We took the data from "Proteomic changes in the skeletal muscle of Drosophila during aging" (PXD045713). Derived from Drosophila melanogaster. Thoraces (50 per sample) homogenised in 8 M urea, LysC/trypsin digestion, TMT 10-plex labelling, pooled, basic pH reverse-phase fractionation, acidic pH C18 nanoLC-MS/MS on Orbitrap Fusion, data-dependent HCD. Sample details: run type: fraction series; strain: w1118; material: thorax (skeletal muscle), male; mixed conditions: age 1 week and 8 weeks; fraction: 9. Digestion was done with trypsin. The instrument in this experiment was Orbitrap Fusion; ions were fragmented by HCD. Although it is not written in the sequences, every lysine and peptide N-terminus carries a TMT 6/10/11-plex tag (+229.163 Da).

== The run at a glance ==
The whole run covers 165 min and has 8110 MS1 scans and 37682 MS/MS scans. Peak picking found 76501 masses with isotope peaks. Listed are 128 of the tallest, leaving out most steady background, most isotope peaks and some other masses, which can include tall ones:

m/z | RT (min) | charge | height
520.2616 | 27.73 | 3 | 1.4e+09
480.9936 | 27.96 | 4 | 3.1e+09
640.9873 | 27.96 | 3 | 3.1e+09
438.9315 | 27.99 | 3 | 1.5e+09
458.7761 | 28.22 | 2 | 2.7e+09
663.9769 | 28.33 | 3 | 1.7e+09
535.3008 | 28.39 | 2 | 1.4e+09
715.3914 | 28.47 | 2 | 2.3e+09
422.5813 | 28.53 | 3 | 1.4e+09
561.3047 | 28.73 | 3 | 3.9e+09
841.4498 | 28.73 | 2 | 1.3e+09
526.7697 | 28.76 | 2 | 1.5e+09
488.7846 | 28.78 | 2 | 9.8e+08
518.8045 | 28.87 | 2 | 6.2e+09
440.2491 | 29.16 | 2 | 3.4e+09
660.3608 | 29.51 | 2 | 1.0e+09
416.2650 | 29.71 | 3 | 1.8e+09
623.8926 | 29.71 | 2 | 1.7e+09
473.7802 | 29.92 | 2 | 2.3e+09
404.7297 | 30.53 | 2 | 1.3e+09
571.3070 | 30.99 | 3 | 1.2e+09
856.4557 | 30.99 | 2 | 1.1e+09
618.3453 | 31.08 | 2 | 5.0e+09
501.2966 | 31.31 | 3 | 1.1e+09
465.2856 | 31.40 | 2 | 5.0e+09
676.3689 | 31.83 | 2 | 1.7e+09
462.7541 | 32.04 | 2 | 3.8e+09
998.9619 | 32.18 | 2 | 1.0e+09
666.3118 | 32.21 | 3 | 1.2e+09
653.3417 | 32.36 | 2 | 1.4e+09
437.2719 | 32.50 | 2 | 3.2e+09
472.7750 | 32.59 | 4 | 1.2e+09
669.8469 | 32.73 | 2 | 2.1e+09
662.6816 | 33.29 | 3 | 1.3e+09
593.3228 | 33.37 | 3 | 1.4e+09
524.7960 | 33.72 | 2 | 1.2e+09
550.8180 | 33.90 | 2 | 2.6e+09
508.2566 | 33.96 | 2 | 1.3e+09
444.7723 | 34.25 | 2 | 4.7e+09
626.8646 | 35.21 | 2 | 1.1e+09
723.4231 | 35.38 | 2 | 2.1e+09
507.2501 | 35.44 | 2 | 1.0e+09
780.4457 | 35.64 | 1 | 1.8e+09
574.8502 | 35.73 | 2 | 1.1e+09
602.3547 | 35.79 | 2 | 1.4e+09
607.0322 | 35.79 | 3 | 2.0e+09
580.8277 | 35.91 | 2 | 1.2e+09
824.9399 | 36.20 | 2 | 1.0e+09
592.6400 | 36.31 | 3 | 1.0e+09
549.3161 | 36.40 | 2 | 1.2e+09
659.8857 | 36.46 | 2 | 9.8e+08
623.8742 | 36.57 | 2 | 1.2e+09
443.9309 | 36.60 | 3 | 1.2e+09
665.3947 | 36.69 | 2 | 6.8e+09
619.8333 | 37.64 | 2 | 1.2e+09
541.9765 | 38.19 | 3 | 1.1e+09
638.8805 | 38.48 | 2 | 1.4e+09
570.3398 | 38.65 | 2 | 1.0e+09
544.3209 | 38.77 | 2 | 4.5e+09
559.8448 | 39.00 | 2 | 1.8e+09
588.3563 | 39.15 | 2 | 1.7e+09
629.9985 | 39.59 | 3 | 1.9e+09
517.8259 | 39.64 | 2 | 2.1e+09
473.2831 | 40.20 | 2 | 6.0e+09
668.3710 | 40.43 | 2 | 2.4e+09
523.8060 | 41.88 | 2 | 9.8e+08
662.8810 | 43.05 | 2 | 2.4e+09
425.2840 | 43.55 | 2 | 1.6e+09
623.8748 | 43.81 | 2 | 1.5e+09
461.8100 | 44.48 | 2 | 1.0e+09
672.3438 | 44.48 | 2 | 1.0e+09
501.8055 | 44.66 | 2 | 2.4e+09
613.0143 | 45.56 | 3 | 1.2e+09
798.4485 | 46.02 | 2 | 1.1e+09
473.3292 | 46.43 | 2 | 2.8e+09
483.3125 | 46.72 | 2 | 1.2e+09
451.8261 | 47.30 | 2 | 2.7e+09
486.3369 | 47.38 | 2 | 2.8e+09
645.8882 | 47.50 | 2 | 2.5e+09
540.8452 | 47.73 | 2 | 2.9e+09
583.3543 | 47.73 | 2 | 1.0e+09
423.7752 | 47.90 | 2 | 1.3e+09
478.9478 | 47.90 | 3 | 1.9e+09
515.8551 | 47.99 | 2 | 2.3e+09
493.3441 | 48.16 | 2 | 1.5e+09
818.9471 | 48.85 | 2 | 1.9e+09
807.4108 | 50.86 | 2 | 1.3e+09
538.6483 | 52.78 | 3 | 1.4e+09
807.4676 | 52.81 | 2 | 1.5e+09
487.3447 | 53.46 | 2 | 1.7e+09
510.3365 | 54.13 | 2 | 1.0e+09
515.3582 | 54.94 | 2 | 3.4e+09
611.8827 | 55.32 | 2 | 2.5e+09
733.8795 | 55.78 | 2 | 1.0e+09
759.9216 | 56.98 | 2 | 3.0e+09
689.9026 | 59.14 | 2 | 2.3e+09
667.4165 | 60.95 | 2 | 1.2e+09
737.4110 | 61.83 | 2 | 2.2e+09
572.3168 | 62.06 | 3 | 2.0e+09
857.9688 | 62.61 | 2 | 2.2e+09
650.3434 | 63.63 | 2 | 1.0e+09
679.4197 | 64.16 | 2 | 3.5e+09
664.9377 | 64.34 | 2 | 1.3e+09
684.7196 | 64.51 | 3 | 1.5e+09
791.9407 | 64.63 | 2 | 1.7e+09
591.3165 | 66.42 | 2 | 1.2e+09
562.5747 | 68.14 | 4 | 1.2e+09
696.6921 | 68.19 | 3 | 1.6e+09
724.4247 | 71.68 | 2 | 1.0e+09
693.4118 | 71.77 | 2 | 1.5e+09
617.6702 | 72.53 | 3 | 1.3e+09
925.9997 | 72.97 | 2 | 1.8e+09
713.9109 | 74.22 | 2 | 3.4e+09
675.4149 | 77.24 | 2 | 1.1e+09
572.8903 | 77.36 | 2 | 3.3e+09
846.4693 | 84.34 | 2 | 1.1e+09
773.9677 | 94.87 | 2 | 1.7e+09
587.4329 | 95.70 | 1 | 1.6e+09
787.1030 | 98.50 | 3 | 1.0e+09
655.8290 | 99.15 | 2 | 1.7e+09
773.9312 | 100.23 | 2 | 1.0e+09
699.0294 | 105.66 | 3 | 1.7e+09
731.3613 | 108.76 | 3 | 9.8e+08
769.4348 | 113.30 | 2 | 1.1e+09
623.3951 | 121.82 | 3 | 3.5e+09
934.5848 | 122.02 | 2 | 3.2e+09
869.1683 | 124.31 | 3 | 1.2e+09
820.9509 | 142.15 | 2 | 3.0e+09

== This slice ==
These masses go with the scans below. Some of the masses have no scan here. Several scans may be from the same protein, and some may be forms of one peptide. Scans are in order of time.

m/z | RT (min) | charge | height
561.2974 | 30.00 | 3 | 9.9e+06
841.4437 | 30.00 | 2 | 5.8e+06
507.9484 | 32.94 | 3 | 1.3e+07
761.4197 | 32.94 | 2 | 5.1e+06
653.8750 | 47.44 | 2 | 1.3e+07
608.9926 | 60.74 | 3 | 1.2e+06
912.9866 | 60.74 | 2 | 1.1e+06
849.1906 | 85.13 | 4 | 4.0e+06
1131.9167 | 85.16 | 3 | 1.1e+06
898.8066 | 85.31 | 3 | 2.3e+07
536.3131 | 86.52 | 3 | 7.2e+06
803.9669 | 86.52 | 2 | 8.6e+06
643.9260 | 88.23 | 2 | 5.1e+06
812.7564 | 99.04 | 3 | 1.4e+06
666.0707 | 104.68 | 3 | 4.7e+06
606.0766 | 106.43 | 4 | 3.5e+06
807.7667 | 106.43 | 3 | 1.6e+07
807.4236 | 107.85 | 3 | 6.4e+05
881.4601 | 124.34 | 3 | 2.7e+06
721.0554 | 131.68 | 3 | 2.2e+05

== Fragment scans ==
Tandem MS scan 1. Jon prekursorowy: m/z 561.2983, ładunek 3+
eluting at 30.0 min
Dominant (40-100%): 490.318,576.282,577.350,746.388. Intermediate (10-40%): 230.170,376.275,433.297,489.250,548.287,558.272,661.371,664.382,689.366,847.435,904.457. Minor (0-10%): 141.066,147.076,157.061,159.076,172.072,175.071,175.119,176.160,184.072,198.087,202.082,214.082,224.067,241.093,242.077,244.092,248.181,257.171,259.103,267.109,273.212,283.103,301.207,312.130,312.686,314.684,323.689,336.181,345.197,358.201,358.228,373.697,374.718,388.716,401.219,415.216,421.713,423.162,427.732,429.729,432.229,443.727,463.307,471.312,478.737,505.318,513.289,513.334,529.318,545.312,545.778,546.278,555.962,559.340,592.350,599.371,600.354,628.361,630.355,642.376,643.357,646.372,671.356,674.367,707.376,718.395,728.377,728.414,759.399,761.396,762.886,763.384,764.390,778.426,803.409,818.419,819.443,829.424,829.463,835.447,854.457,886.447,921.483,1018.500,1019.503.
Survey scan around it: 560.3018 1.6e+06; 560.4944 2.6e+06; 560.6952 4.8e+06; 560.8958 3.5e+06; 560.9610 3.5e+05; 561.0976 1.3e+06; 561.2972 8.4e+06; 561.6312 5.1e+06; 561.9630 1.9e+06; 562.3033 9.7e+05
Suggested sequence: DSGSLGTGNSSGGK 0.99
Source protein: Uncharacterized protein, isoform C (Dmel\CG6454, Q8IMW9)
Peak assignments: 141.066 -> int. GT-H2O | 147.076 -> int. SS-CO | 157.061 -> int. SS-H2O | 159.076 -> int. GT | 172.072 -> int. GN | 175.071 -> int. SS | 184.072 -> int. NS-H2O | 202.082 -> int. NS | 230.170 -> tag ion | 241.093 -> int. GNS-H2O | 259.103 -> int. GNS | 323.689 -> y5-H2O++ | 345.197 -> b1 | 376.275 -> y1 | 432.229 -> b2 | 433.297 -> y2 | 489.250 -> b3 | 490.318 -> y3 | 548.287 -> a4 | 558.272 -> b4-H2O | 559.340 -> y4-H2O | 576.282 -> b4 | 577.350 -> y4 | 646.372 -> y5-H2O | 661.371 -> a5 | 664.382 -> y5 | 671.356 -> b5-H2O | 689.366 -> b5 | 718.395 -> a6 | 728.377 -> b6-H2O | 746.388 -> b6 | 761.396 -> y6-NH3 | 778.426 -> y6 | 818.419 -> y7-NH3 | 819.443 -> a7 | 829.424 -> b7-H2O | 835.447 -> y7 | 847.435 -> b7 | 886.447 -> b8-H2O | 904.457 -> b8 | 1018.500 -> b9 | 1019.503 -> b9 isotope

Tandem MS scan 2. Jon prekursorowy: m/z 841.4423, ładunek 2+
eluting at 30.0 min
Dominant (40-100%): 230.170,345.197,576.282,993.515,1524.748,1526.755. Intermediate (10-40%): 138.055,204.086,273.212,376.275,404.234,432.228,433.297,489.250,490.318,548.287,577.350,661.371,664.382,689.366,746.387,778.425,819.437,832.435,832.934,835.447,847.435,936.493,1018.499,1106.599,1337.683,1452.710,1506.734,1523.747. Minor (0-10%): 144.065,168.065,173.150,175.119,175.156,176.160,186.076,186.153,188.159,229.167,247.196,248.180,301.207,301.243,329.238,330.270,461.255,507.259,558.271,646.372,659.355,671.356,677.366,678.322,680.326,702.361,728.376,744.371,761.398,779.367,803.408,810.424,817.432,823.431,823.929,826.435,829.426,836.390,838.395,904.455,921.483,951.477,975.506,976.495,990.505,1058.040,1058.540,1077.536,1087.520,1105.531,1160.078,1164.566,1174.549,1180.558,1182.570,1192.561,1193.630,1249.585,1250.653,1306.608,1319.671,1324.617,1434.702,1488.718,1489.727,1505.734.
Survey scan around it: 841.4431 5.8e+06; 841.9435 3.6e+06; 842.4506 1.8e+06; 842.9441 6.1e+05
The same neutral mass as scan 1, in a different charge state and at about the same time. Shared peaks include scan 1's b9, y1, y2, y3, y4, y5, y6 and y7.
Suggested sequence: DSGSLGTGNSSGGK 0.99
Source protein: Uncharacterized protein, isoform C (Dmel\CG6454, Q8IMW9)
Peak assignments: 230.170 -> tag ion | 345.197 -> b1 | 376.275 -> y1 | 404.234 -> a2 | 432.228 -> b2 | 433.297 -> y2 | 461.255 -> a3 | 489.250 -> b3 | 490.318 -> y3 | 548.287 -> a4 | 558.271 -> b4-H2O | 576.282 -> b4 | 577.350 -> y4 | 646.372 -> y5-H2O | 661.371 -> a5 | 664.382 -> y5 | 671.356 -> b5-H2O | 689.366 -> b5 | 728.376 -> b6-H2O | 746.387 -> b6 | 761.398 -> y6-NH3 | 778.425 -> y6 | 817.432 -> y7-H2O | 819.437 -> a7 | 829.426 -> b7-H2O | 832.435 -> precursor-H2O++ | 832.934 -> precursor-NH3++ | 835.447 -> y7 | 847.435 -> b7 | 904.455 -> b8 | 936.493 -> y8 | 975.506 -> y9-H2O | 976.495 -> y9-NH3 | 990.505 -> a9 | 993.515 -> y9 | 1018.499 -> b9 | 1077.536 -> a10 | 1087.520 -> b10-H2O | 1105.531 -> b10 | 1106.599 -> y10 | 1164.566 -> a11 | 1174.549 -> b11-H2O | 1192.561 -> b11 | 1193.630 -> y11 | 1249.585 -> b12 | 1250.653 -> y12 | 1306.608 -> b13 | 1319.671 -> y13-H2O | 1337.683 -> y13

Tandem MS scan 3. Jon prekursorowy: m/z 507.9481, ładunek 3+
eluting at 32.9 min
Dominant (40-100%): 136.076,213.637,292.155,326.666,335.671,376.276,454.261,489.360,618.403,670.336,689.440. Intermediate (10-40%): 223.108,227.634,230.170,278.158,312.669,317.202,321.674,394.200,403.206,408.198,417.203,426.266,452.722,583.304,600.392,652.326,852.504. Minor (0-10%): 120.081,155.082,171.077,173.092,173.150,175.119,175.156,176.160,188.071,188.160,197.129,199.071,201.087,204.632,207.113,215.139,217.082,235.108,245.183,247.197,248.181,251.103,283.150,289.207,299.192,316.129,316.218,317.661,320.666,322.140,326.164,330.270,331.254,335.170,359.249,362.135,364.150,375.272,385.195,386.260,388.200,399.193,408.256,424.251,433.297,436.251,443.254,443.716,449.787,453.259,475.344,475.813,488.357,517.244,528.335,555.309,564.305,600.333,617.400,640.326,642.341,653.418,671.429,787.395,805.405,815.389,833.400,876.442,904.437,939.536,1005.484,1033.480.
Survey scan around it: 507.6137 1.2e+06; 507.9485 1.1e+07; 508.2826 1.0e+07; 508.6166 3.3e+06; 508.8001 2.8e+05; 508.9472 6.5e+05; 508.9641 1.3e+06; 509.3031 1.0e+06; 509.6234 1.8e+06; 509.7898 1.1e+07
Suggested sequence: SHESYAELK 0.99
Source protein: FGGY carbohydrate kinase domain-containing protein (Dmel\CG11594, Q9VZJ8)
Peak assignments: 136.076 -> imm Y | 173.092 -> int. AE-CO | 199.071 -> int. ES-H2O | 201.087 -> int. AE | 207.113 -> int. YA-CO | 217.082 -> int. ES | 223.108 -> int. SY-CO | 227.634 -> b2++ | 230.170 -> tag ion | 235.108 -> int. YA | 245.183 -> y2++ | 251.103 -> int. SY | 283.150 -> b3-H2O++ | 289.207 -> a1 | 292.155 -> b3++ | 317.202 -> b1 | 322.140 -> int. SYA | 326.666 -> b4-H2O++ | 335.671 -> b4++ | 359.249 -> y1-NH3 | 364.150 -> int. YAE | 376.276 -> y1 | 408.198 -> b5-H2O++ | 417.203 -> b5++ | 426.266 -> a2 | 436.251 -> b2-H2O | 443.716 -> b6-H2O++ | 452.722 -> b6++ | 454.261 -> b2 | 489.360 -> y2 | 517.244 -> b7++ | 555.309 -> a3 | 583.304 -> b3 | 600.392 -> y3-H2O | 618.403 -> y3 | 642.341 -> a4 | 652.326 -> b4-H2O | 670.336 -> b4 | 671.429 -> y4-H2O | 689.440 -> y4 | 805.405 -> a5 | 815.389 -> b5-H2O | 833.400 -> b5 | 852.504 -> y5 | 876.442 -> a6 | 904.437 -> b6 | 939.536 -> y6 | 1005.484 -> a7 | 1033.480 -> b7

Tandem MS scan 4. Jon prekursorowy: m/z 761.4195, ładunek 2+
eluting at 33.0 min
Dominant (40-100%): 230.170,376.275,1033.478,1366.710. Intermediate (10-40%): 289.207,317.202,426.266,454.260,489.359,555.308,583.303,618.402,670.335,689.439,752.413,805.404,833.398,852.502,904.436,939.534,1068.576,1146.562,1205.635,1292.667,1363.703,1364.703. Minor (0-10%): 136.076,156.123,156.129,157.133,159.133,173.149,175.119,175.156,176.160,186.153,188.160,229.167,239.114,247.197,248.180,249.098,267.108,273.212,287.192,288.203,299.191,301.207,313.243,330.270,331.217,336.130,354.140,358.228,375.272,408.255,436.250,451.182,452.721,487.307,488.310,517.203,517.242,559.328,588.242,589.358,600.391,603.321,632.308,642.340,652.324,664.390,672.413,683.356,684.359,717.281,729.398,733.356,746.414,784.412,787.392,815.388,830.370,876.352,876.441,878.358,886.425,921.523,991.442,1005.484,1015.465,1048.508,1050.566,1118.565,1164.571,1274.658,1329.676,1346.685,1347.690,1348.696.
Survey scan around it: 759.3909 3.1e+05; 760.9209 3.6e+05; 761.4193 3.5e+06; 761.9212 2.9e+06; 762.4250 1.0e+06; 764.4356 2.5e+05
The same neutral mass as scan 3, in a different charge state and at about the same time. The peaks in common include that scan's b7, b7++, y1, y2, y3, y4, y5 and y6.
Suggested sequence: SHESYAELK 0.99
Source protein: FGGY carbohydrate kinase domain-containing protein (Dmel\CG11594, Q9VZJ8)
Peak assignments: 136.076 -> imm Y | 230.170 -> tag ion | 239.114 -> int. HE-CO | 249.098 -> int. HE-H2O | 267.108 -> int. HE | 289.207 -> a1 | 317.202 -> b1 | 336.130 -> int. HES-H2O | 354.140 -> int. HES | 376.275 -> y1 | 426.266 -> a2 | 436.250 -> b2-H2O | 451.182 -> int. ESYA | 452.721 -> b6++ | 454.260 -> b2 | 489.359 -> y2 | 517.203 -> int. HESY | 517.242 -> b7++ | 555.308 -> a3 | 583.303 -> b3 | 600.391 -> y3-H2O | 603.321 -> y8++ | 618.402 -> y3 | 642.340 -> a4 | 652.324 -> b4-H2O | 670.335 -> b4 | 672.413 -> y4-NH3 | 689.439 -> y4 | 752.413 -> precursor-H2O++ | 805.404 -> a5 | 815.388 -> b5-H2O | 833.398 -> b5 | 852.502 -> y5 | 876.441 -> a6 | 886.425 -> b6-H2O | 904.436 -> b6 | 921.523 -> y6-H2O | 939.534 -> y6 | 1005.484 -> a7 | 1015.465 -> b7-H2O | 1033.478 -> b7 | 1050.566 -> y7-H2O | 1068.576 -> y7 | 1118.565 -> a8 | 1146.562 -> b8 | 1205.635 -> y8

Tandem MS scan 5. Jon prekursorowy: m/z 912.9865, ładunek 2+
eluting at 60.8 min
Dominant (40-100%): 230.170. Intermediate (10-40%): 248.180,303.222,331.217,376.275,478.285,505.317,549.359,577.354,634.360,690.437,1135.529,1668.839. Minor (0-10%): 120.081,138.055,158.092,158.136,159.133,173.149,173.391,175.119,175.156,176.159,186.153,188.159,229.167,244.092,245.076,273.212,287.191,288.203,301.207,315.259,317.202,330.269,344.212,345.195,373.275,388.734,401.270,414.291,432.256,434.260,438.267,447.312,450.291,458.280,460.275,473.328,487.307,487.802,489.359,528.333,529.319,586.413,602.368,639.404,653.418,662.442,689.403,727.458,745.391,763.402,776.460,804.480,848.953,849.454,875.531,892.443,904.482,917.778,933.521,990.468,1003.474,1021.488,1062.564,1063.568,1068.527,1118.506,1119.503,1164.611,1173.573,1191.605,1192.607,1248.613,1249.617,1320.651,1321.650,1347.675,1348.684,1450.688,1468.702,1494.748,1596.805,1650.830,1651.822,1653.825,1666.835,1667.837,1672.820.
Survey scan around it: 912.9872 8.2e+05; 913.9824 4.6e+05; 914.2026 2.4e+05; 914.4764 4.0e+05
Suggested sequence: TFVINEEEEEK 0.99
Source protein: Carnosine N-methyltransferase unmet (unmet, Q9I7X6)
Peak assignments: 120.081 -> imm F | 230.170 -> tag ion | 244.092 -> int. NE | 303.222 -> a1 | 331.217 -> b1 | 376.275 -> y1 | 450.291 -> a2 | 460.275 -> b2-H2O | 478.285 -> b2 | 487.307 -> y2-H2O | 505.317 -> y2 | 549.359 -> a3 | 577.354 -> b3 | 634.360 -> y3 | 662.442 -> a4 | 690.437 -> b4 | 745.391 -> y4-H2O | 763.402 -> y4 | 804.480 -> b5 | 892.443 -> y5 | 933.521 -> b6 | 1003.474 -> y6-H2O | 1021.488 -> y6 | 1062.564 -> b7 | 1118.506 -> y7-NH3 | 1135.529 -> y7 | 1191.605 -> b8 | 1192.607 -> b8 isotope | 1248.613 -> y8 | 1249.617 -> y8 isotope | 1320.651 -> b9 | 1347.675 -> y9 | 1348.684 -> y9 isotope | 1494.748 -> y10

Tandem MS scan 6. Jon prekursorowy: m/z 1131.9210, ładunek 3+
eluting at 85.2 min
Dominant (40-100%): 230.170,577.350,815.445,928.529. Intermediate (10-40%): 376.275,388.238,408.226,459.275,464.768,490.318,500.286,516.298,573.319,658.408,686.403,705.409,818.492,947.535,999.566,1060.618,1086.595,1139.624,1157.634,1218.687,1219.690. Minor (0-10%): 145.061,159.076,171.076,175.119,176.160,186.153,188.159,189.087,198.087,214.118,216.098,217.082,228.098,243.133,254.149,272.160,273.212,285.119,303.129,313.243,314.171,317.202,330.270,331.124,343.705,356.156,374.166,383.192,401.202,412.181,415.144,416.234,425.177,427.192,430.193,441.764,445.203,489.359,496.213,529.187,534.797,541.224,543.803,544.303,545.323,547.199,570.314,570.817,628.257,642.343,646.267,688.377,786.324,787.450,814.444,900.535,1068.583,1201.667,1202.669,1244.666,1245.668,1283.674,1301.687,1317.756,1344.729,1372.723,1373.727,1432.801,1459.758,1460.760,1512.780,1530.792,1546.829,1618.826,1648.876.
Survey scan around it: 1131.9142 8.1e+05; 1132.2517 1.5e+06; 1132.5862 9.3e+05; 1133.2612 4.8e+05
Suggested sequence: SAAGGLELASASGASASETDNVSALELQSNK 0.99
Source protein: LP10445p (Dmel\CG8300, Q9W3S3)
Peak assignments: 145.061 -> int. SG | 159.076 -> int. AS | 189.087 -> int. SE-CO | 198.087 -> int. QS-H2O | 214.118 -> int. NV | 216.098 -> int. QS | 217.082 -> int. SE | 230.170 -> tag ion | 243.133 -> int. LE | 254.149 -> int. LAS-H2O | 272.160 -> int. LAS | 303.129 -> int. SASG | 314.171 -> int. ELA | 317.202 -> b1 | 331.124 -> int. TDN | 376.275 -> y1 | 388.238 -> b2 | 401.202 -> int. ELAS | 430.193 -> int. TDNV | 459.275 -> b3 | 490.318 -> y2 | 516.298 -> b4 | 545.323 -> a5 | 573.319 -> b5 | 577.350 -> y3 | 658.408 -> a6 | 686.403 -> b6 | 688.377 -> y4-NH3 | 705.409 -> y4 | 787.450 -> a7 | 815.445 -> b7 | 818.492 -> y5 | 900.535 -> a8 | 928.529 -> b8 | 947.535 -> y6 | 999.566 -> b9 | 1060.618 -> y7 | 1068.583 -> b10-H2O | 1086.595 -> b10 | 1139.624 -> b11-H2O | 1157.634 -> b11 | 1201.667 -> y9-NH3 | 1218.687 -> y9 | 1219.690 -> y9 isotope | 1244.666 -> b12 | 1245.668 -> b12 isotope | 1283.674 -> b13-H2O | 1301.687 -> b13 | 1317.756 -> y10 | 1344.729 -> a14 | 1372.723 -> b14 | 1373.727 -> b14 isotope | 1459.758 -> b15 | 1460.760 -> b15 isotope | 1512.780 -> b16-H2O | 1530.792 -> b16 | 1546.829 -> y12

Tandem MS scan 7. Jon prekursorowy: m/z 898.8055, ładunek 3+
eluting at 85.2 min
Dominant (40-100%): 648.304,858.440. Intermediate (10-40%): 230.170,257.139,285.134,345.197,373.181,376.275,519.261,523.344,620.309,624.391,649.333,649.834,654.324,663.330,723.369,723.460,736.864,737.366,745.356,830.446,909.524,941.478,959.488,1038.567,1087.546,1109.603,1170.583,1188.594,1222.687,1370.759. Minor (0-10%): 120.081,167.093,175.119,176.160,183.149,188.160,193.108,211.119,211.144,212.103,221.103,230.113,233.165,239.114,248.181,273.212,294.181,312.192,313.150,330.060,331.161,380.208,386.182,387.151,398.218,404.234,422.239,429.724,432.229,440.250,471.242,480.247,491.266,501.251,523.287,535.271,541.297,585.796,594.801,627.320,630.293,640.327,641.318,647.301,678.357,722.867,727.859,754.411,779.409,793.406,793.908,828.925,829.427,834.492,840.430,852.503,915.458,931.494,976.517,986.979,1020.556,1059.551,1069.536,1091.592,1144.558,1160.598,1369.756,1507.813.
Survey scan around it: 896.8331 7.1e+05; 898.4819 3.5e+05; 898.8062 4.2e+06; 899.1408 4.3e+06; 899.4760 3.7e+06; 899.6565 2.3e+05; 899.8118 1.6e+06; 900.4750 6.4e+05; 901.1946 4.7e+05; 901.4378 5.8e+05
Suggested sequence: DSSEPLTQTHFIAEGEVTFK 0.99
Source protein: Heat shock protein 83 (Gp93, Q9VAY2)
Peak assignments: 120.081 -> imm F | 183.149 -> int. PL-CO | 211.119 -> int. TH-CO | 211.144 -> int. PL | 212.103 -> int. TQ-H2O | 221.103 -> int. TH-H2O | 230.113 -> int. TQ | 230.170 -> tag ion | 239.114 -> int. TH | 257.139 -> int. HF-CO | 285.134 -> int. HF | 294.181 -> int. PLT-H2O | 312.192 -> int. PLT | 313.150 -> int. TQT-H2O | 331.161 -> int. TQT | 345.197 -> b1 | 376.275 -> y1 | 386.182 -> int. THF | 387.151 -> int. AEGE | 398.218 -> int. HFI | 404.234 -> a2 | 432.229 -> b2 | 440.250 -> int. PLTQ | 491.266 -> a3 | 501.251 -> b3-H2O | 519.261 -> b3 | 523.344 -> y2 | 541.297 -> int. PLTQT | 620.309 -> a4 | 624.391 -> y3 | 630.293 -> b4-H2O | 648.304 -> b4 | 654.324 -> b10-H2O++ | 663.330 -> b10++ | 678.357 -> int. PLTQTH | 723.460 -> y4 | 727.859 -> b11-H2O++ | 736.864 -> b11++ | 737.366 -> b11++ isotope | 745.356 -> b5 | 793.406 -> b12++ | 793.908 -> b12++ isotope | 828.925 -> b13++ | 829.427 -> b13++ isotope | 830.446 -> a6 | 834.492 -> y5-H2O | 840.430 -> b6-H2O | 852.503 -> y5 | 858.440 -> b6 | 909.524 -> y6 | 931.494 -> a7 | 941.478 -> b7-H2O | 959.488 -> b7 | 1020.556 -> y7-H2O | 1038.567 -> y7 | 1059.551 -> a8 | 1069.536 -> b8-H2O | 1087.546 -> b8 | 1091.592 -> y8-H2O | 1109.603 -> y8 | 1160.598 -> a9 | 1170.583 -> b9-H2O | 1188.594 -> b9 | 1222.687 -> y9 | 1369.756 -> y10 | 1370.759 -> y10 isotope

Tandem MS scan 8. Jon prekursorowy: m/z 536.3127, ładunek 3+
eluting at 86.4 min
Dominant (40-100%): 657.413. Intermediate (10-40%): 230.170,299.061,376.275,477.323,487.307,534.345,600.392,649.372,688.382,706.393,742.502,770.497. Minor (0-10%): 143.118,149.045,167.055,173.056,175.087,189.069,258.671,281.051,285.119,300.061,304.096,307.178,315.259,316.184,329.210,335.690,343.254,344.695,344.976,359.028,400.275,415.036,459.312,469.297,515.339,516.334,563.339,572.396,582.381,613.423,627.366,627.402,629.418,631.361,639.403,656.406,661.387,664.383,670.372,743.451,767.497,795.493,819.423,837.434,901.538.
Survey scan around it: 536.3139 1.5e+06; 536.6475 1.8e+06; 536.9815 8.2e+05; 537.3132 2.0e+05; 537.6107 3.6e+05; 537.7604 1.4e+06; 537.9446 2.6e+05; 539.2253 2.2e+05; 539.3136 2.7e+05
Suggested sequence: LGSLGIMGDGTK 0.99
Source protein: GH04232p (CT16527, Q9VPZ5)
Peak assignments: 173.056 -> int. GD | 189.069 -> int. MG | 230.170 -> tag ion | 258.671 -> y3-H2O++ | 304.096 -> int. MGD | 315.259 -> a1 | 316.184 -> y4-H2O++ | 343.254 -> b1 | 344.695 -> y5-H2O++ | 376.275 -> y1 | 400.275 -> b2 | 459.312 -> a3 | 469.297 -> b3-H2O | 477.323 -> y2 | 487.307 -> b3 | 516.334 -> y3-H2O | 534.345 -> y3 | 572.396 -> a4 | 582.381 -> b4-H2O | 600.392 -> b4 | 629.418 -> a5 | 631.361 -> y4-H2O | 639.403 -> b5-H2O | 649.372 -> y4 | 657.413 -> b5 | 688.382 -> y5-H2O | 706.393 -> y5 | 742.502 -> a6 | 770.497 -> b6 | 819.423 -> y6-H2O | 837.434 -> y6 | 901.538 -> b7

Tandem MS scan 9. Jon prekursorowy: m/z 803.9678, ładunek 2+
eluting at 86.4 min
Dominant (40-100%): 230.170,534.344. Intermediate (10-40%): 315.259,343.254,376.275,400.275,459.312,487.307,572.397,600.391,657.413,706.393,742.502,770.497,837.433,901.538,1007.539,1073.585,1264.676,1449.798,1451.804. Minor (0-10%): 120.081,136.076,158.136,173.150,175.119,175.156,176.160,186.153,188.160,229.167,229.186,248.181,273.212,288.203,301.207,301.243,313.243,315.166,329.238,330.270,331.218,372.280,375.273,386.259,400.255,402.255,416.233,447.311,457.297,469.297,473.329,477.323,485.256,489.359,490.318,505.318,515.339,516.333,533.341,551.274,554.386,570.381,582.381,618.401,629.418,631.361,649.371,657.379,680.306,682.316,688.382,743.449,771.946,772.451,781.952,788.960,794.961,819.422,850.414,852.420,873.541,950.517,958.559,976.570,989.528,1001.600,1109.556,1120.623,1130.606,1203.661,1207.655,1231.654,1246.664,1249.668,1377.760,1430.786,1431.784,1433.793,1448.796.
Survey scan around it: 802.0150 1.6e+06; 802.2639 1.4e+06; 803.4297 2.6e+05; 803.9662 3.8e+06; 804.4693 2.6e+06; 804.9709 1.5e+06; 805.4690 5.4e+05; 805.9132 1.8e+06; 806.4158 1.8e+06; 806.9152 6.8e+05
Same neutral mass as scan 8, at another charge and at about the same time. Shared peaks include that scan's b6, b7, y1, y2, y3, y4, y5 and y6.
Suggested sequence: LGSLGIMGDGTK 0.99
Source protein: GH04232p (CT16527, Q9VPZ5)
Peak assignments: 230.170 -> tag ion | 315.166 -> int. GSLG | 315.259 -> a1 | 343.254 -> b1 | 372.280 -> a2 | 376.275 -> y1 | 400.275 -> b2 | 459.312 -> a3 | 469.297 -> b3-H2O | 477.323 -> y2 | 487.307 -> b3 | 516.333 -> y3-H2O | 534.344 -> y3 | 572.397 -> a4 | 582.381 -> b4-H2O | 600.391 -> b4 | 629.418 -> a5 | 631.361 -> y4-H2O | 649.371 -> y4 | 657.413 -> b5 | 688.382 -> y5-H2O | 706.393 -> y5 | 742.502 -> a6 | 770.497 -> b6 | 794.961 -> precursor-H2O++ | 819.422 -> y6-H2O | 837.433 -> y6 | 873.541 -> a7 | 901.538 -> b7 | 950.517 -> y7 | 958.559 -> b8 | 989.528 -> y8-H2O | 1007.539 -> y8 | 1073.585 -> b9 | 1120.623 -> y9 | 1130.606 -> b10 | 1203.661 -> a11 | 1207.655 -> y10 | 1231.654 -> b11 | 1246.664 -> y11-H2O | 1264.676 -> y11

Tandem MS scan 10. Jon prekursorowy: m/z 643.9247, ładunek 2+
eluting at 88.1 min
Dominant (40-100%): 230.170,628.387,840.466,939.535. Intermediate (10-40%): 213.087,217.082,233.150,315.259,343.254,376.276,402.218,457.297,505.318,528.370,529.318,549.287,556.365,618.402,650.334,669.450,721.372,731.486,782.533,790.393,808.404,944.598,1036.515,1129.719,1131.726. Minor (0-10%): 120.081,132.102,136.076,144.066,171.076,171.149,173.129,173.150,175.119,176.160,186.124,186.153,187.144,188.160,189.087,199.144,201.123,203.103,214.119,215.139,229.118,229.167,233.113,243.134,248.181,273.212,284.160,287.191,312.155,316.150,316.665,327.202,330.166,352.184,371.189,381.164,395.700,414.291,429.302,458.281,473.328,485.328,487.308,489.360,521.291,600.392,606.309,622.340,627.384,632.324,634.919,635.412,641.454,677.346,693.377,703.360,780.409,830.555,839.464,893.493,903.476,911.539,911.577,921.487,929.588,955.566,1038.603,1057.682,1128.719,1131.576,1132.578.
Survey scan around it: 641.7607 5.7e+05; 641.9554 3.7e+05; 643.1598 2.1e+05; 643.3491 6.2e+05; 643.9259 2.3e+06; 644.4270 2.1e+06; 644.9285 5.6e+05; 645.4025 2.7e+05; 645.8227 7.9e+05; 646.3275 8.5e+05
Suggested sequence: INVLIEK 0.95
Source protein: Dystrophin, isoforms A/C/F/G/H (Dys, Q9VDW6)
Peak assignments: 230.170 -> tag ion | 315.259 -> a1 | 327.202 -> int. NVL | 343.254 -> b1 | 376.276 -> y1 | 429.302 -> a2 | 457.297 -> b2 | 487.308 -> y2-H2O | 505.318 -> y2 | 528.370 -> a3 | 556.365 -> b3 | 600.392 -> y3-H2O | 618.402 -> y3 | 634.919 -> precursor-H2O++ | 635.412 -> precursor-NH3++ | 641.454 -> a4 | 669.450 -> b4 | 731.486 -> y4 | 782.533 -> b5 | 830.555 -> y5 | 911.577 -> b6 | 944.598 -> y6

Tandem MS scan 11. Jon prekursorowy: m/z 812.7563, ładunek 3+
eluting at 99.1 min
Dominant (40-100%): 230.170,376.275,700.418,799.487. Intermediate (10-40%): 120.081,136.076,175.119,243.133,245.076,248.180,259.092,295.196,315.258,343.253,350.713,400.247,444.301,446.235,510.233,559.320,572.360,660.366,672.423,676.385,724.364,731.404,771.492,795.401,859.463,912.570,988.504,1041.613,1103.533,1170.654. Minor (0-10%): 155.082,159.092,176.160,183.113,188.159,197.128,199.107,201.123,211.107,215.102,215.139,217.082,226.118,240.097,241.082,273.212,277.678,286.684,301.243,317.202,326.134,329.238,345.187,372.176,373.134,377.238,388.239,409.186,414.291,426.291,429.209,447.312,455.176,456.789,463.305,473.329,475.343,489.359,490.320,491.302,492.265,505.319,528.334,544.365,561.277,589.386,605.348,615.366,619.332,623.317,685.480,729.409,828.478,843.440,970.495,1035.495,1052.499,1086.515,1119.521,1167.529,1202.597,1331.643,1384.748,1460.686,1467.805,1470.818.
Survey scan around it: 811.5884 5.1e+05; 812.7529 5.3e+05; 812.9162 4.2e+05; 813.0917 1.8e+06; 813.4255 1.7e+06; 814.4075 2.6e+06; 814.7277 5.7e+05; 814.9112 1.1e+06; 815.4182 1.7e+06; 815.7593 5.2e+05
Suggested sequence: ITQQVIEEVDEQATITSM[+15.9949]R 0.99
Source protein: Bestrophin 1, isoform C (Best1, A0A0B4K651)
Peak assignments: 175.119 -> y1 | 230.170 -> tag ion | 315.258 -> a1 | 343.253 -> b1 | 345.187 -> y3-CH4SO | 372.176 -> int. IEE | 373.134 -> int. DEQ | 409.186 -> y3 | 426.291 -> b2-H2O | 444.301 -> b2 | 446.235 -> y4-CH4SO | 510.233 -> y4 | 544.365 -> a3 | 559.320 -> y5-CH4SO | 572.360 -> b3 | 623.317 -> y5 | 660.366 -> y6-CH4SO | 672.423 -> a4 | 700.418 -> b4 | 724.364 -> y6 | 731.404 -> y7-CH4SO | 771.492 -> a5 | 795.401 -> y7 | 799.487 -> b5 | 859.463 -> y8-CH4SO | 912.570 -> b6 | 988.504 -> y9-CH4SO | 1041.613 -> b7 | 1052.499 -> y9 | 1103.533 -> y10-CH4SO | 1167.529 -> y10 | 1170.654 -> b8 | 1202.597 -> y11-CH4SO | 1331.643 -> y12-CH4SO | 1384.748 -> b10 | 1460.686 -> y13-CH4SO

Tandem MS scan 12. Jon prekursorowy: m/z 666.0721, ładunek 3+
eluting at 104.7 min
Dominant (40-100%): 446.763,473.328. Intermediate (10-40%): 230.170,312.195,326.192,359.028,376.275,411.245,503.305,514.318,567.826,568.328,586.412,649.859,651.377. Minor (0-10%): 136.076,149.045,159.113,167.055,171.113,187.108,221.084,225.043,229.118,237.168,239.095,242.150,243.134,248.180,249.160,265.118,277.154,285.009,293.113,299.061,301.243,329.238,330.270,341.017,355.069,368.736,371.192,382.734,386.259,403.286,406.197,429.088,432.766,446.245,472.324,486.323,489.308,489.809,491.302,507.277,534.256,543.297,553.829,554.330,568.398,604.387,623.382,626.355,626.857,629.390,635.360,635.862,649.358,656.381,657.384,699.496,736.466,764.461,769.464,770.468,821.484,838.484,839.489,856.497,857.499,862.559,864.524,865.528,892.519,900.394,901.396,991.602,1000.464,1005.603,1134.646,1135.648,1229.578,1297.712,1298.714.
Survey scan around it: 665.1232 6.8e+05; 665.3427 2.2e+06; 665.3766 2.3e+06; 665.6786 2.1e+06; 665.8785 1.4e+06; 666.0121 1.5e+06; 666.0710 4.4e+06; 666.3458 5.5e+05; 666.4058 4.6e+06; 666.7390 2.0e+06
Suggested sequence: VGQHIGALEYLLPK 0.99
Source protein: AarF domain-containing kinase 1 (Adck1, Q9W133)
Peak assignments: 136.076 -> imm Y | 171.113 -> int. IG | 230.170 -> tag ion | 237.168 -> y2++ | 242.150 -> int. IGA | 243.134 -> int. LE | 249.160 -> int. YL-CO | 265.118 -> int. EY-CO | 277.154 -> int. YL | 293.113 -> int. EY | 301.243 -> a1 | 326.192 -> b4++ | 329.238 -> b1 | 371.192 -> int. GALE | 376.275 -> y1 | 382.734 -> b5++ | 386.259 -> b2 | 406.197 -> int. LEY | 411.245 -> b6++ | 446.763 -> b7++ | 473.328 -> y2 | 486.323 -> a3 | 503.305 -> b8++ | 514.318 -> b3 | 567.826 -> b9++ | 568.328 -> b9++ isotope | 568.398 -> y3-H2O | 586.412 -> y3 | 623.382 -> a4 | 649.358 -> b10++ | 649.859 -> b10++ isotope | 651.377 -> b4 | 699.496 -> y4 | 736.466 -> a5 | 764.461 -> b5 | 821.484 -> b6 | 862.559 -> y5 | 864.524 -> a7 | 892.519 -> b7 | 991.602 -> y6 | 1005.603 -> b8 | 1134.646 -> b9 | 1135.648 -> b9 isotope | 1297.712 -> b10 | 1298.714 -> b10 isotope

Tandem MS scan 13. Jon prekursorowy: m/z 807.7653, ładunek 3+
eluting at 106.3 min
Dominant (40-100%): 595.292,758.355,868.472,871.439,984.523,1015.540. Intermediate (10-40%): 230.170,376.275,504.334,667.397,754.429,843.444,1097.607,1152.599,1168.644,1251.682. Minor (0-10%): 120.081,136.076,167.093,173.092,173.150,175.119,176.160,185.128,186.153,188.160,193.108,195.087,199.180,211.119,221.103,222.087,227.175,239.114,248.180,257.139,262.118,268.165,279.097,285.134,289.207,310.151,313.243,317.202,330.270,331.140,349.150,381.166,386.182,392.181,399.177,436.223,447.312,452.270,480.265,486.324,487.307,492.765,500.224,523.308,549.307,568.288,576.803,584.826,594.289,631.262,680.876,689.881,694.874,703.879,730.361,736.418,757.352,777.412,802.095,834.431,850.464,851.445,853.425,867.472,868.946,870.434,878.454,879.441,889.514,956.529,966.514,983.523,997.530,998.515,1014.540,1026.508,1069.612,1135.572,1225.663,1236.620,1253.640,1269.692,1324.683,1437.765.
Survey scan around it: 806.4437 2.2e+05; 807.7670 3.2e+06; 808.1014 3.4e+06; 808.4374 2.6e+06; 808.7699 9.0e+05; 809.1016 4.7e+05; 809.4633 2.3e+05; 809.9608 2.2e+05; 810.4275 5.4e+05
Suggested sequence: SYDYLLLATHFNSYQK 0.99
Source protein: Ferritin light chain (Fer2LCH, Q9VA83)
Peak assignments: 120.081 -> imm F | 136.076 -> imm Y | 173.092 -> int. AT | 185.128 -> int. LA | 199.180 -> int. LL-CO | 211.119 -> int. TH-CO | 221.103 -> int. TH-H2O | 227.175 -> int. LL | 230.170 -> tag ion | 239.114 -> int. TH | 257.139 -> int. HF-CO | 262.118 -> int. FN | 279.097 -> int. YD | 285.134 -> int. HF | 289.207 -> a1 | 310.151 -> int. ATH | 317.202 -> b1 | 331.140 -> int. FNS-H2O | 349.150 -> int. FNS | 376.275 -> y1 | 386.182 -> int. THF | 392.181 -> int. DYL | 399.177 -> int. HFN | 452.270 -> a2 | 480.265 -> b2 | 486.324 -> y2-H2O | 487.307 -> y2-NH3 | 500.224 -> int. THFN | 504.334 -> y2 | 568.288 -> y7-NH3++ | 576.803 -> y7++ | 595.292 -> b3 | 667.397 -> y3 | 694.874 -> b10-H2O++ | 703.879 -> b10++ | 730.361 -> a4 | 736.418 -> y4-H2O | 754.429 -> y4 | 758.355 -> b4 | 777.412 -> b11++ | 802.095 -> precursor-NH3+++ | 834.431 -> b12++ | 843.444 -> a5 | 850.464 -> y5-H2O | 851.445 -> y5-NH3 | 853.425 -> b5-H2O | 868.472 -> y5 | 868.946 -> b13-H2O++ | 871.439 -> b5 | 956.529 -> a6 | 966.514 -> b6-H2O | 984.523 -> b6 | 997.530 -> y6-H2O | 998.515 -> y6-NH3 | 1015.540 -> y6 | 1069.612 -> a7 | 1097.607 -> b7 | 1135.572 -> y7-NH3 | 1152.599 -> y7 | 1168.644 -> b8 | 1236.620 -> y8-NH3 | 1251.682 -> b9-H2O | 1253.640 -> y8 | 1269.692 -> b9 | 1324.683 -> y9 | 1437.765 -> y10

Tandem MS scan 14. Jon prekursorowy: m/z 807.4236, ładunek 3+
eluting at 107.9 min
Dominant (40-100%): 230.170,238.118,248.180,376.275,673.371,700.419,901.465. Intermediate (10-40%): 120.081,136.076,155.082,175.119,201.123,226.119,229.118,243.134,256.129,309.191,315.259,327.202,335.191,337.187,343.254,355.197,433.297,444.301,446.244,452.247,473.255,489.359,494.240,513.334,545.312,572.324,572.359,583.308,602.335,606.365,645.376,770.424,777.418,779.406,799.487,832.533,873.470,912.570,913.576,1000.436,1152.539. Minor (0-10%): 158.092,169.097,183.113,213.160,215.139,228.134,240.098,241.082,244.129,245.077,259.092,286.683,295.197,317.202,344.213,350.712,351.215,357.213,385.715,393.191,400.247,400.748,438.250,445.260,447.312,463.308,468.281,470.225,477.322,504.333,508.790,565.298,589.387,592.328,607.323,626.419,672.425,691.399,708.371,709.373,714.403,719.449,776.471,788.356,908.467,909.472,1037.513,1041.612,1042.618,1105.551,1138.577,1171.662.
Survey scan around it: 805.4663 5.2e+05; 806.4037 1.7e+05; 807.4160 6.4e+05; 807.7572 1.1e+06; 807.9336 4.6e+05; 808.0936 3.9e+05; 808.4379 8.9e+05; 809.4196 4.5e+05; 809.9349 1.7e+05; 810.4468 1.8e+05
Compared with scan 11, the neutral mass is about 16.00 Da lighter. Recurring here: that scan's b1, b2, b3, b4, b5, b6, b7 and y1. Moved by the same mass: that scan's y3 to 393.191, y4 to 494.240, y5 to 607.323, y6 to 708.371, y7 to 779.406.
Suggested sequence: ITQQVIEEVDEQATITSMR 0.99
Source protein: Bestrophin 1, isoform C (Best1, A0A0B4K651)
Peak assignments: 158.092 -> y1-NH3 | 175.119 -> y1 | 230.170 -> tag ion | 315.259 -> a1 | 343.254 -> b1 | 393.191 -> y3 | 444.301 -> b2 | 494.240 -> y4 | 572.359 -> b3 | 607.323 -> y5 | 672.425 -> a4 | 700.419 -> b4 | 708.371 -> y6 | 779.406 -> y7 | 799.487 -> b5 | 912.570 -> b6 | 913.576 -> b6 isotope | 1041.612 -> b7

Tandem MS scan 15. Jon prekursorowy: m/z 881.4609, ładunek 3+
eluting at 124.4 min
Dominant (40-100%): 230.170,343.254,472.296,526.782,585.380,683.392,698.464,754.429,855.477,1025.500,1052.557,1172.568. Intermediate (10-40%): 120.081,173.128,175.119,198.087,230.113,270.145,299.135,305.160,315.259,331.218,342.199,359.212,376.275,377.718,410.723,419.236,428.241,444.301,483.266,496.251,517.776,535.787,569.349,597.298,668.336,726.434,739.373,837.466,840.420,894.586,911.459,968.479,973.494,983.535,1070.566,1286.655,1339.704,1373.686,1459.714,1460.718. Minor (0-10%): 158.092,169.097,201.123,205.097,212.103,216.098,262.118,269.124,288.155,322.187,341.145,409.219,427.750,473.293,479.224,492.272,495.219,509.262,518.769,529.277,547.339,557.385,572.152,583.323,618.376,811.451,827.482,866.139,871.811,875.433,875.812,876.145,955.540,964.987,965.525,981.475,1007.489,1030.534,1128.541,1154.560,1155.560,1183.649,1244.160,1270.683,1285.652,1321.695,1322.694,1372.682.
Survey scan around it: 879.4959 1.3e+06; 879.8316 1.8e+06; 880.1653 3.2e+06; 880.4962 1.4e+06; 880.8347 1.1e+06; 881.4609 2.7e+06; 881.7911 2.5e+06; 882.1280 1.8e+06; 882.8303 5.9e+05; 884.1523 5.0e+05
Suggested sequence: IPENATQSLSSIFGGATAATSSFR 0.99
Source protein: Uncharacterized protein, isoform C (Dmel\CG6454, Q8IMW9)
Peak assignments: 120.081 -> imm F | 158.092 -> y1-NH3 | 173.128 -> int. SL-CO | 175.119 -> y1 | 198.087 -> int. QS-H2O | 201.123 -> int. SL | 205.097 -> int. FG | 212.103 -> int. TQ-H2O | 216.098 -> int. QS | 230.113 -> int. TQ | 230.170 -> tag ion | 262.118 -> int. FGG | 270.145 -> int. SLS-H2O | 288.155 -> int. SLS | 305.160 -> y2-NH3 | 315.259 -> a1 | 322.187 -> y2 | 341.145 -> int. PEN | 343.254 -> b1 | 409.219 -> y3 | 479.224 -> y4-NH3 | 496.251 -> y4 | 569.349 -> b3 | 597.298 -> y5 | 668.336 -> y6 | 683.392 -> b4 | 726.434 -> a5 | 739.373 -> y7 | 754.429 -> b5 | 827.482 -> a6 | 837.466 -> b6-H2O | 840.420 -> y8 | 855.477 -> b6 | 911.459 -> y9 | 955.540 -> a7 | 965.525 -> b7-H2O | 968.479 -> y10 | 983.535 -> b7 | 1007.489 -> y11-H2O | 1025.500 -> y11 | 1052.557 -> b8-H2O | 1070.566 -> b8 | 1154.560 -> y12-H2O | 1155.560 -> y12-H2O isotope | 1172.568 -> y12 | 1183.649 -> b9 | 1270.683 -> b10 | 1285.652 -> y13 | 1286.655 -> y13 isotope | 1339.704 -> b11-H2O | 1372.682 -> y14 | 1373.686 -> y14 isotope | 1459.714 -> y15 | 1460.718 -> y15 isotope

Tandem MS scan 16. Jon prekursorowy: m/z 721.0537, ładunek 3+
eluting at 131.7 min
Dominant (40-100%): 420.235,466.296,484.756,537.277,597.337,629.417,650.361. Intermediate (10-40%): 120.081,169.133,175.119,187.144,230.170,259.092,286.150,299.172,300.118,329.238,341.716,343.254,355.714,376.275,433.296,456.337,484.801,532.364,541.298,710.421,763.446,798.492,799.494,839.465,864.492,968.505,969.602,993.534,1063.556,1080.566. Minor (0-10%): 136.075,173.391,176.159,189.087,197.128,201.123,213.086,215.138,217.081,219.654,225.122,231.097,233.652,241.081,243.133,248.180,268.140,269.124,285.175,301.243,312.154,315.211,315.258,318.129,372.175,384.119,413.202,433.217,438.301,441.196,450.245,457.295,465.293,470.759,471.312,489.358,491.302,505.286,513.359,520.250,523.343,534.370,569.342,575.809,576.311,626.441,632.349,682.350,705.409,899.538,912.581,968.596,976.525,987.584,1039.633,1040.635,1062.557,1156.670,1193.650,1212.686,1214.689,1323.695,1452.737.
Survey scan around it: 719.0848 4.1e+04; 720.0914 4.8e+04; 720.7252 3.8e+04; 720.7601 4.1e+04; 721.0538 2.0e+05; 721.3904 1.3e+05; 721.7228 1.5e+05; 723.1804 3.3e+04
Suggested sequence: VHMIEELSETIISFQR 0.99
Source protein: Eukaryotic translation initiation factor 4E-binding protein Mextli (mxt, Q9VR35)
Peak assignments: 120.081 -> imm F | 175.119 -> y1 | 187.144 -> int. TI-CO | 189.087 -> int. SE-CO | 197.128 -> int. TI-H2O | 201.123 -> int. LS | 213.086 -> int. ET-H2O | 215.138 -> int. TI | 217.081 -> int. SE | 225.122 -> int. IE-H2O | 230.170 -> tag ion | 231.097 -> int. ET | 233.652 -> b2++ | 241.081 -> int. EE-H2O | 243.133 -> int. IE | 259.092 -> int. EE | 286.150 -> y2-NH3 | 299.172 -> b3++ | 300.118 -> int. SET-H2O | 301.243 -> a1 | 318.129 -> int. SET | 329.238 -> b1 | 355.714 -> b4++ | 372.175 -> int. IEE | 420.235 -> b5++ | 433.217 -> y3-NH3 | 438.301 -> a2 | 450.245 -> y3 | 466.296 -> b2 | 484.756 -> b6++ | 520.250 -> y4-NH3 | 537.277 -> y4 | 541.298 -> b7++ | 569.342 -> a3 | 575.809 -> b8-H2O++ | 597.337 -> b3 | 632.349 -> y5-H2O | 650.361 -> y5 | 710.421 -> b4 | 763.446 -> y6 | 839.465 -> b5 | 864.492 -> y7 | 968.505 -> b6 | 993.534 -> y8 | 1062.557 -> y9-H2O | 1080.566 -> y9 | 1193.650 -> y10

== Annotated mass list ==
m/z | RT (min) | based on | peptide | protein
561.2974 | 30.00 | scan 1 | DSGSLGTGNSSGGK | Uncharacterized protein, isoform C (Q8IMW9)
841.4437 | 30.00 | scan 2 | DSGSLGTGNSSGGK | Uncharacterized protein, isoform C (Q8IMW9)
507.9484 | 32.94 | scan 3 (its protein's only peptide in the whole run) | SHESYAELK | FGGY carbohydrate kinase domain-containing protein (Q9VZJ8) (rests on one peptide)
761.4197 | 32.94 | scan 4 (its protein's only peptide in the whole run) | SHESYAELK | FGGY carbohydrate kinase domain-containing protein (Q9VZJ8) (rests on one peptide)
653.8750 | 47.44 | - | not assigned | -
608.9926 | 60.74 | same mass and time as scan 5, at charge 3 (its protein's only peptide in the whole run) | TFVINEEEEEK | unmet (rests on one peptide)
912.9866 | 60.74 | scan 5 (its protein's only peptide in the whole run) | TFVINEEEEEK | unmet (rests on one peptide)
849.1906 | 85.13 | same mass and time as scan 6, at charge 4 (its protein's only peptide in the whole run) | SAAGGLELASASGASASETDNVSALELQSNK | LP10445p (Q9W3S3) (rests on one peptide)
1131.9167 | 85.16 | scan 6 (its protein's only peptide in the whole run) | SAAGGLELASASGASASETDNVSALELQSNK | LP10445p (Q9W3S3) (rests on one peptide)
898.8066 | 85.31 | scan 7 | DSSEPLTQTHFIAEGEVTFK | Gp93
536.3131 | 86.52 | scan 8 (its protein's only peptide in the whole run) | LGSLGIMGDGTK | GH04232p (Q9VPZ5) (rests on one peptide)
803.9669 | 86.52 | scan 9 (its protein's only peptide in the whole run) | LGSLGIMGDGTK | GH04232p (Q9VPZ5) (rests on one peptide)
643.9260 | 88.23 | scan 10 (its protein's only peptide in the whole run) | INVLIEK | Dys (rests on one peptide)
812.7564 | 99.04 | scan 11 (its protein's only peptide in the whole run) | ITQQVIEEVDEQATITSM[+15.9949]R | Best1 (rests on one peptide)
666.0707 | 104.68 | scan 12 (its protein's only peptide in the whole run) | VGQHIGALEYLLPK | Adck1 (rests on one peptide)
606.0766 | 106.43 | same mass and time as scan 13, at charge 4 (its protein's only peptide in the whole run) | SYDYLLLATHFNSYQK | Fer2LCH (rests on one peptide)
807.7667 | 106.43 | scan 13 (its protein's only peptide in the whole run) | SYDYLLLATHFNSYQK | Fer2LCH (rests on one peptide)
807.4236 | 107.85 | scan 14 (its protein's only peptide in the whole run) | ITQQVIEEVDEQATITSMR | Best1 (rests on one peptide)
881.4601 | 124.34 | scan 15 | IPENATQSLSSIFGGATAATSSFR | Uncharacterized protein, isoform C (Q8IMW9)
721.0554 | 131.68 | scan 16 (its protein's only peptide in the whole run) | VHMIEELSETIISFQR | mxt (rests on one peptide)

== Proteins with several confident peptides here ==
- Scans 1, 2 and 15: 2 peptides of Uncharacterized protein, isoform C (Dmel\CG6454, Q8IMW9). These scans cover residues 388-411 and 987-1000 of its 1569 residues.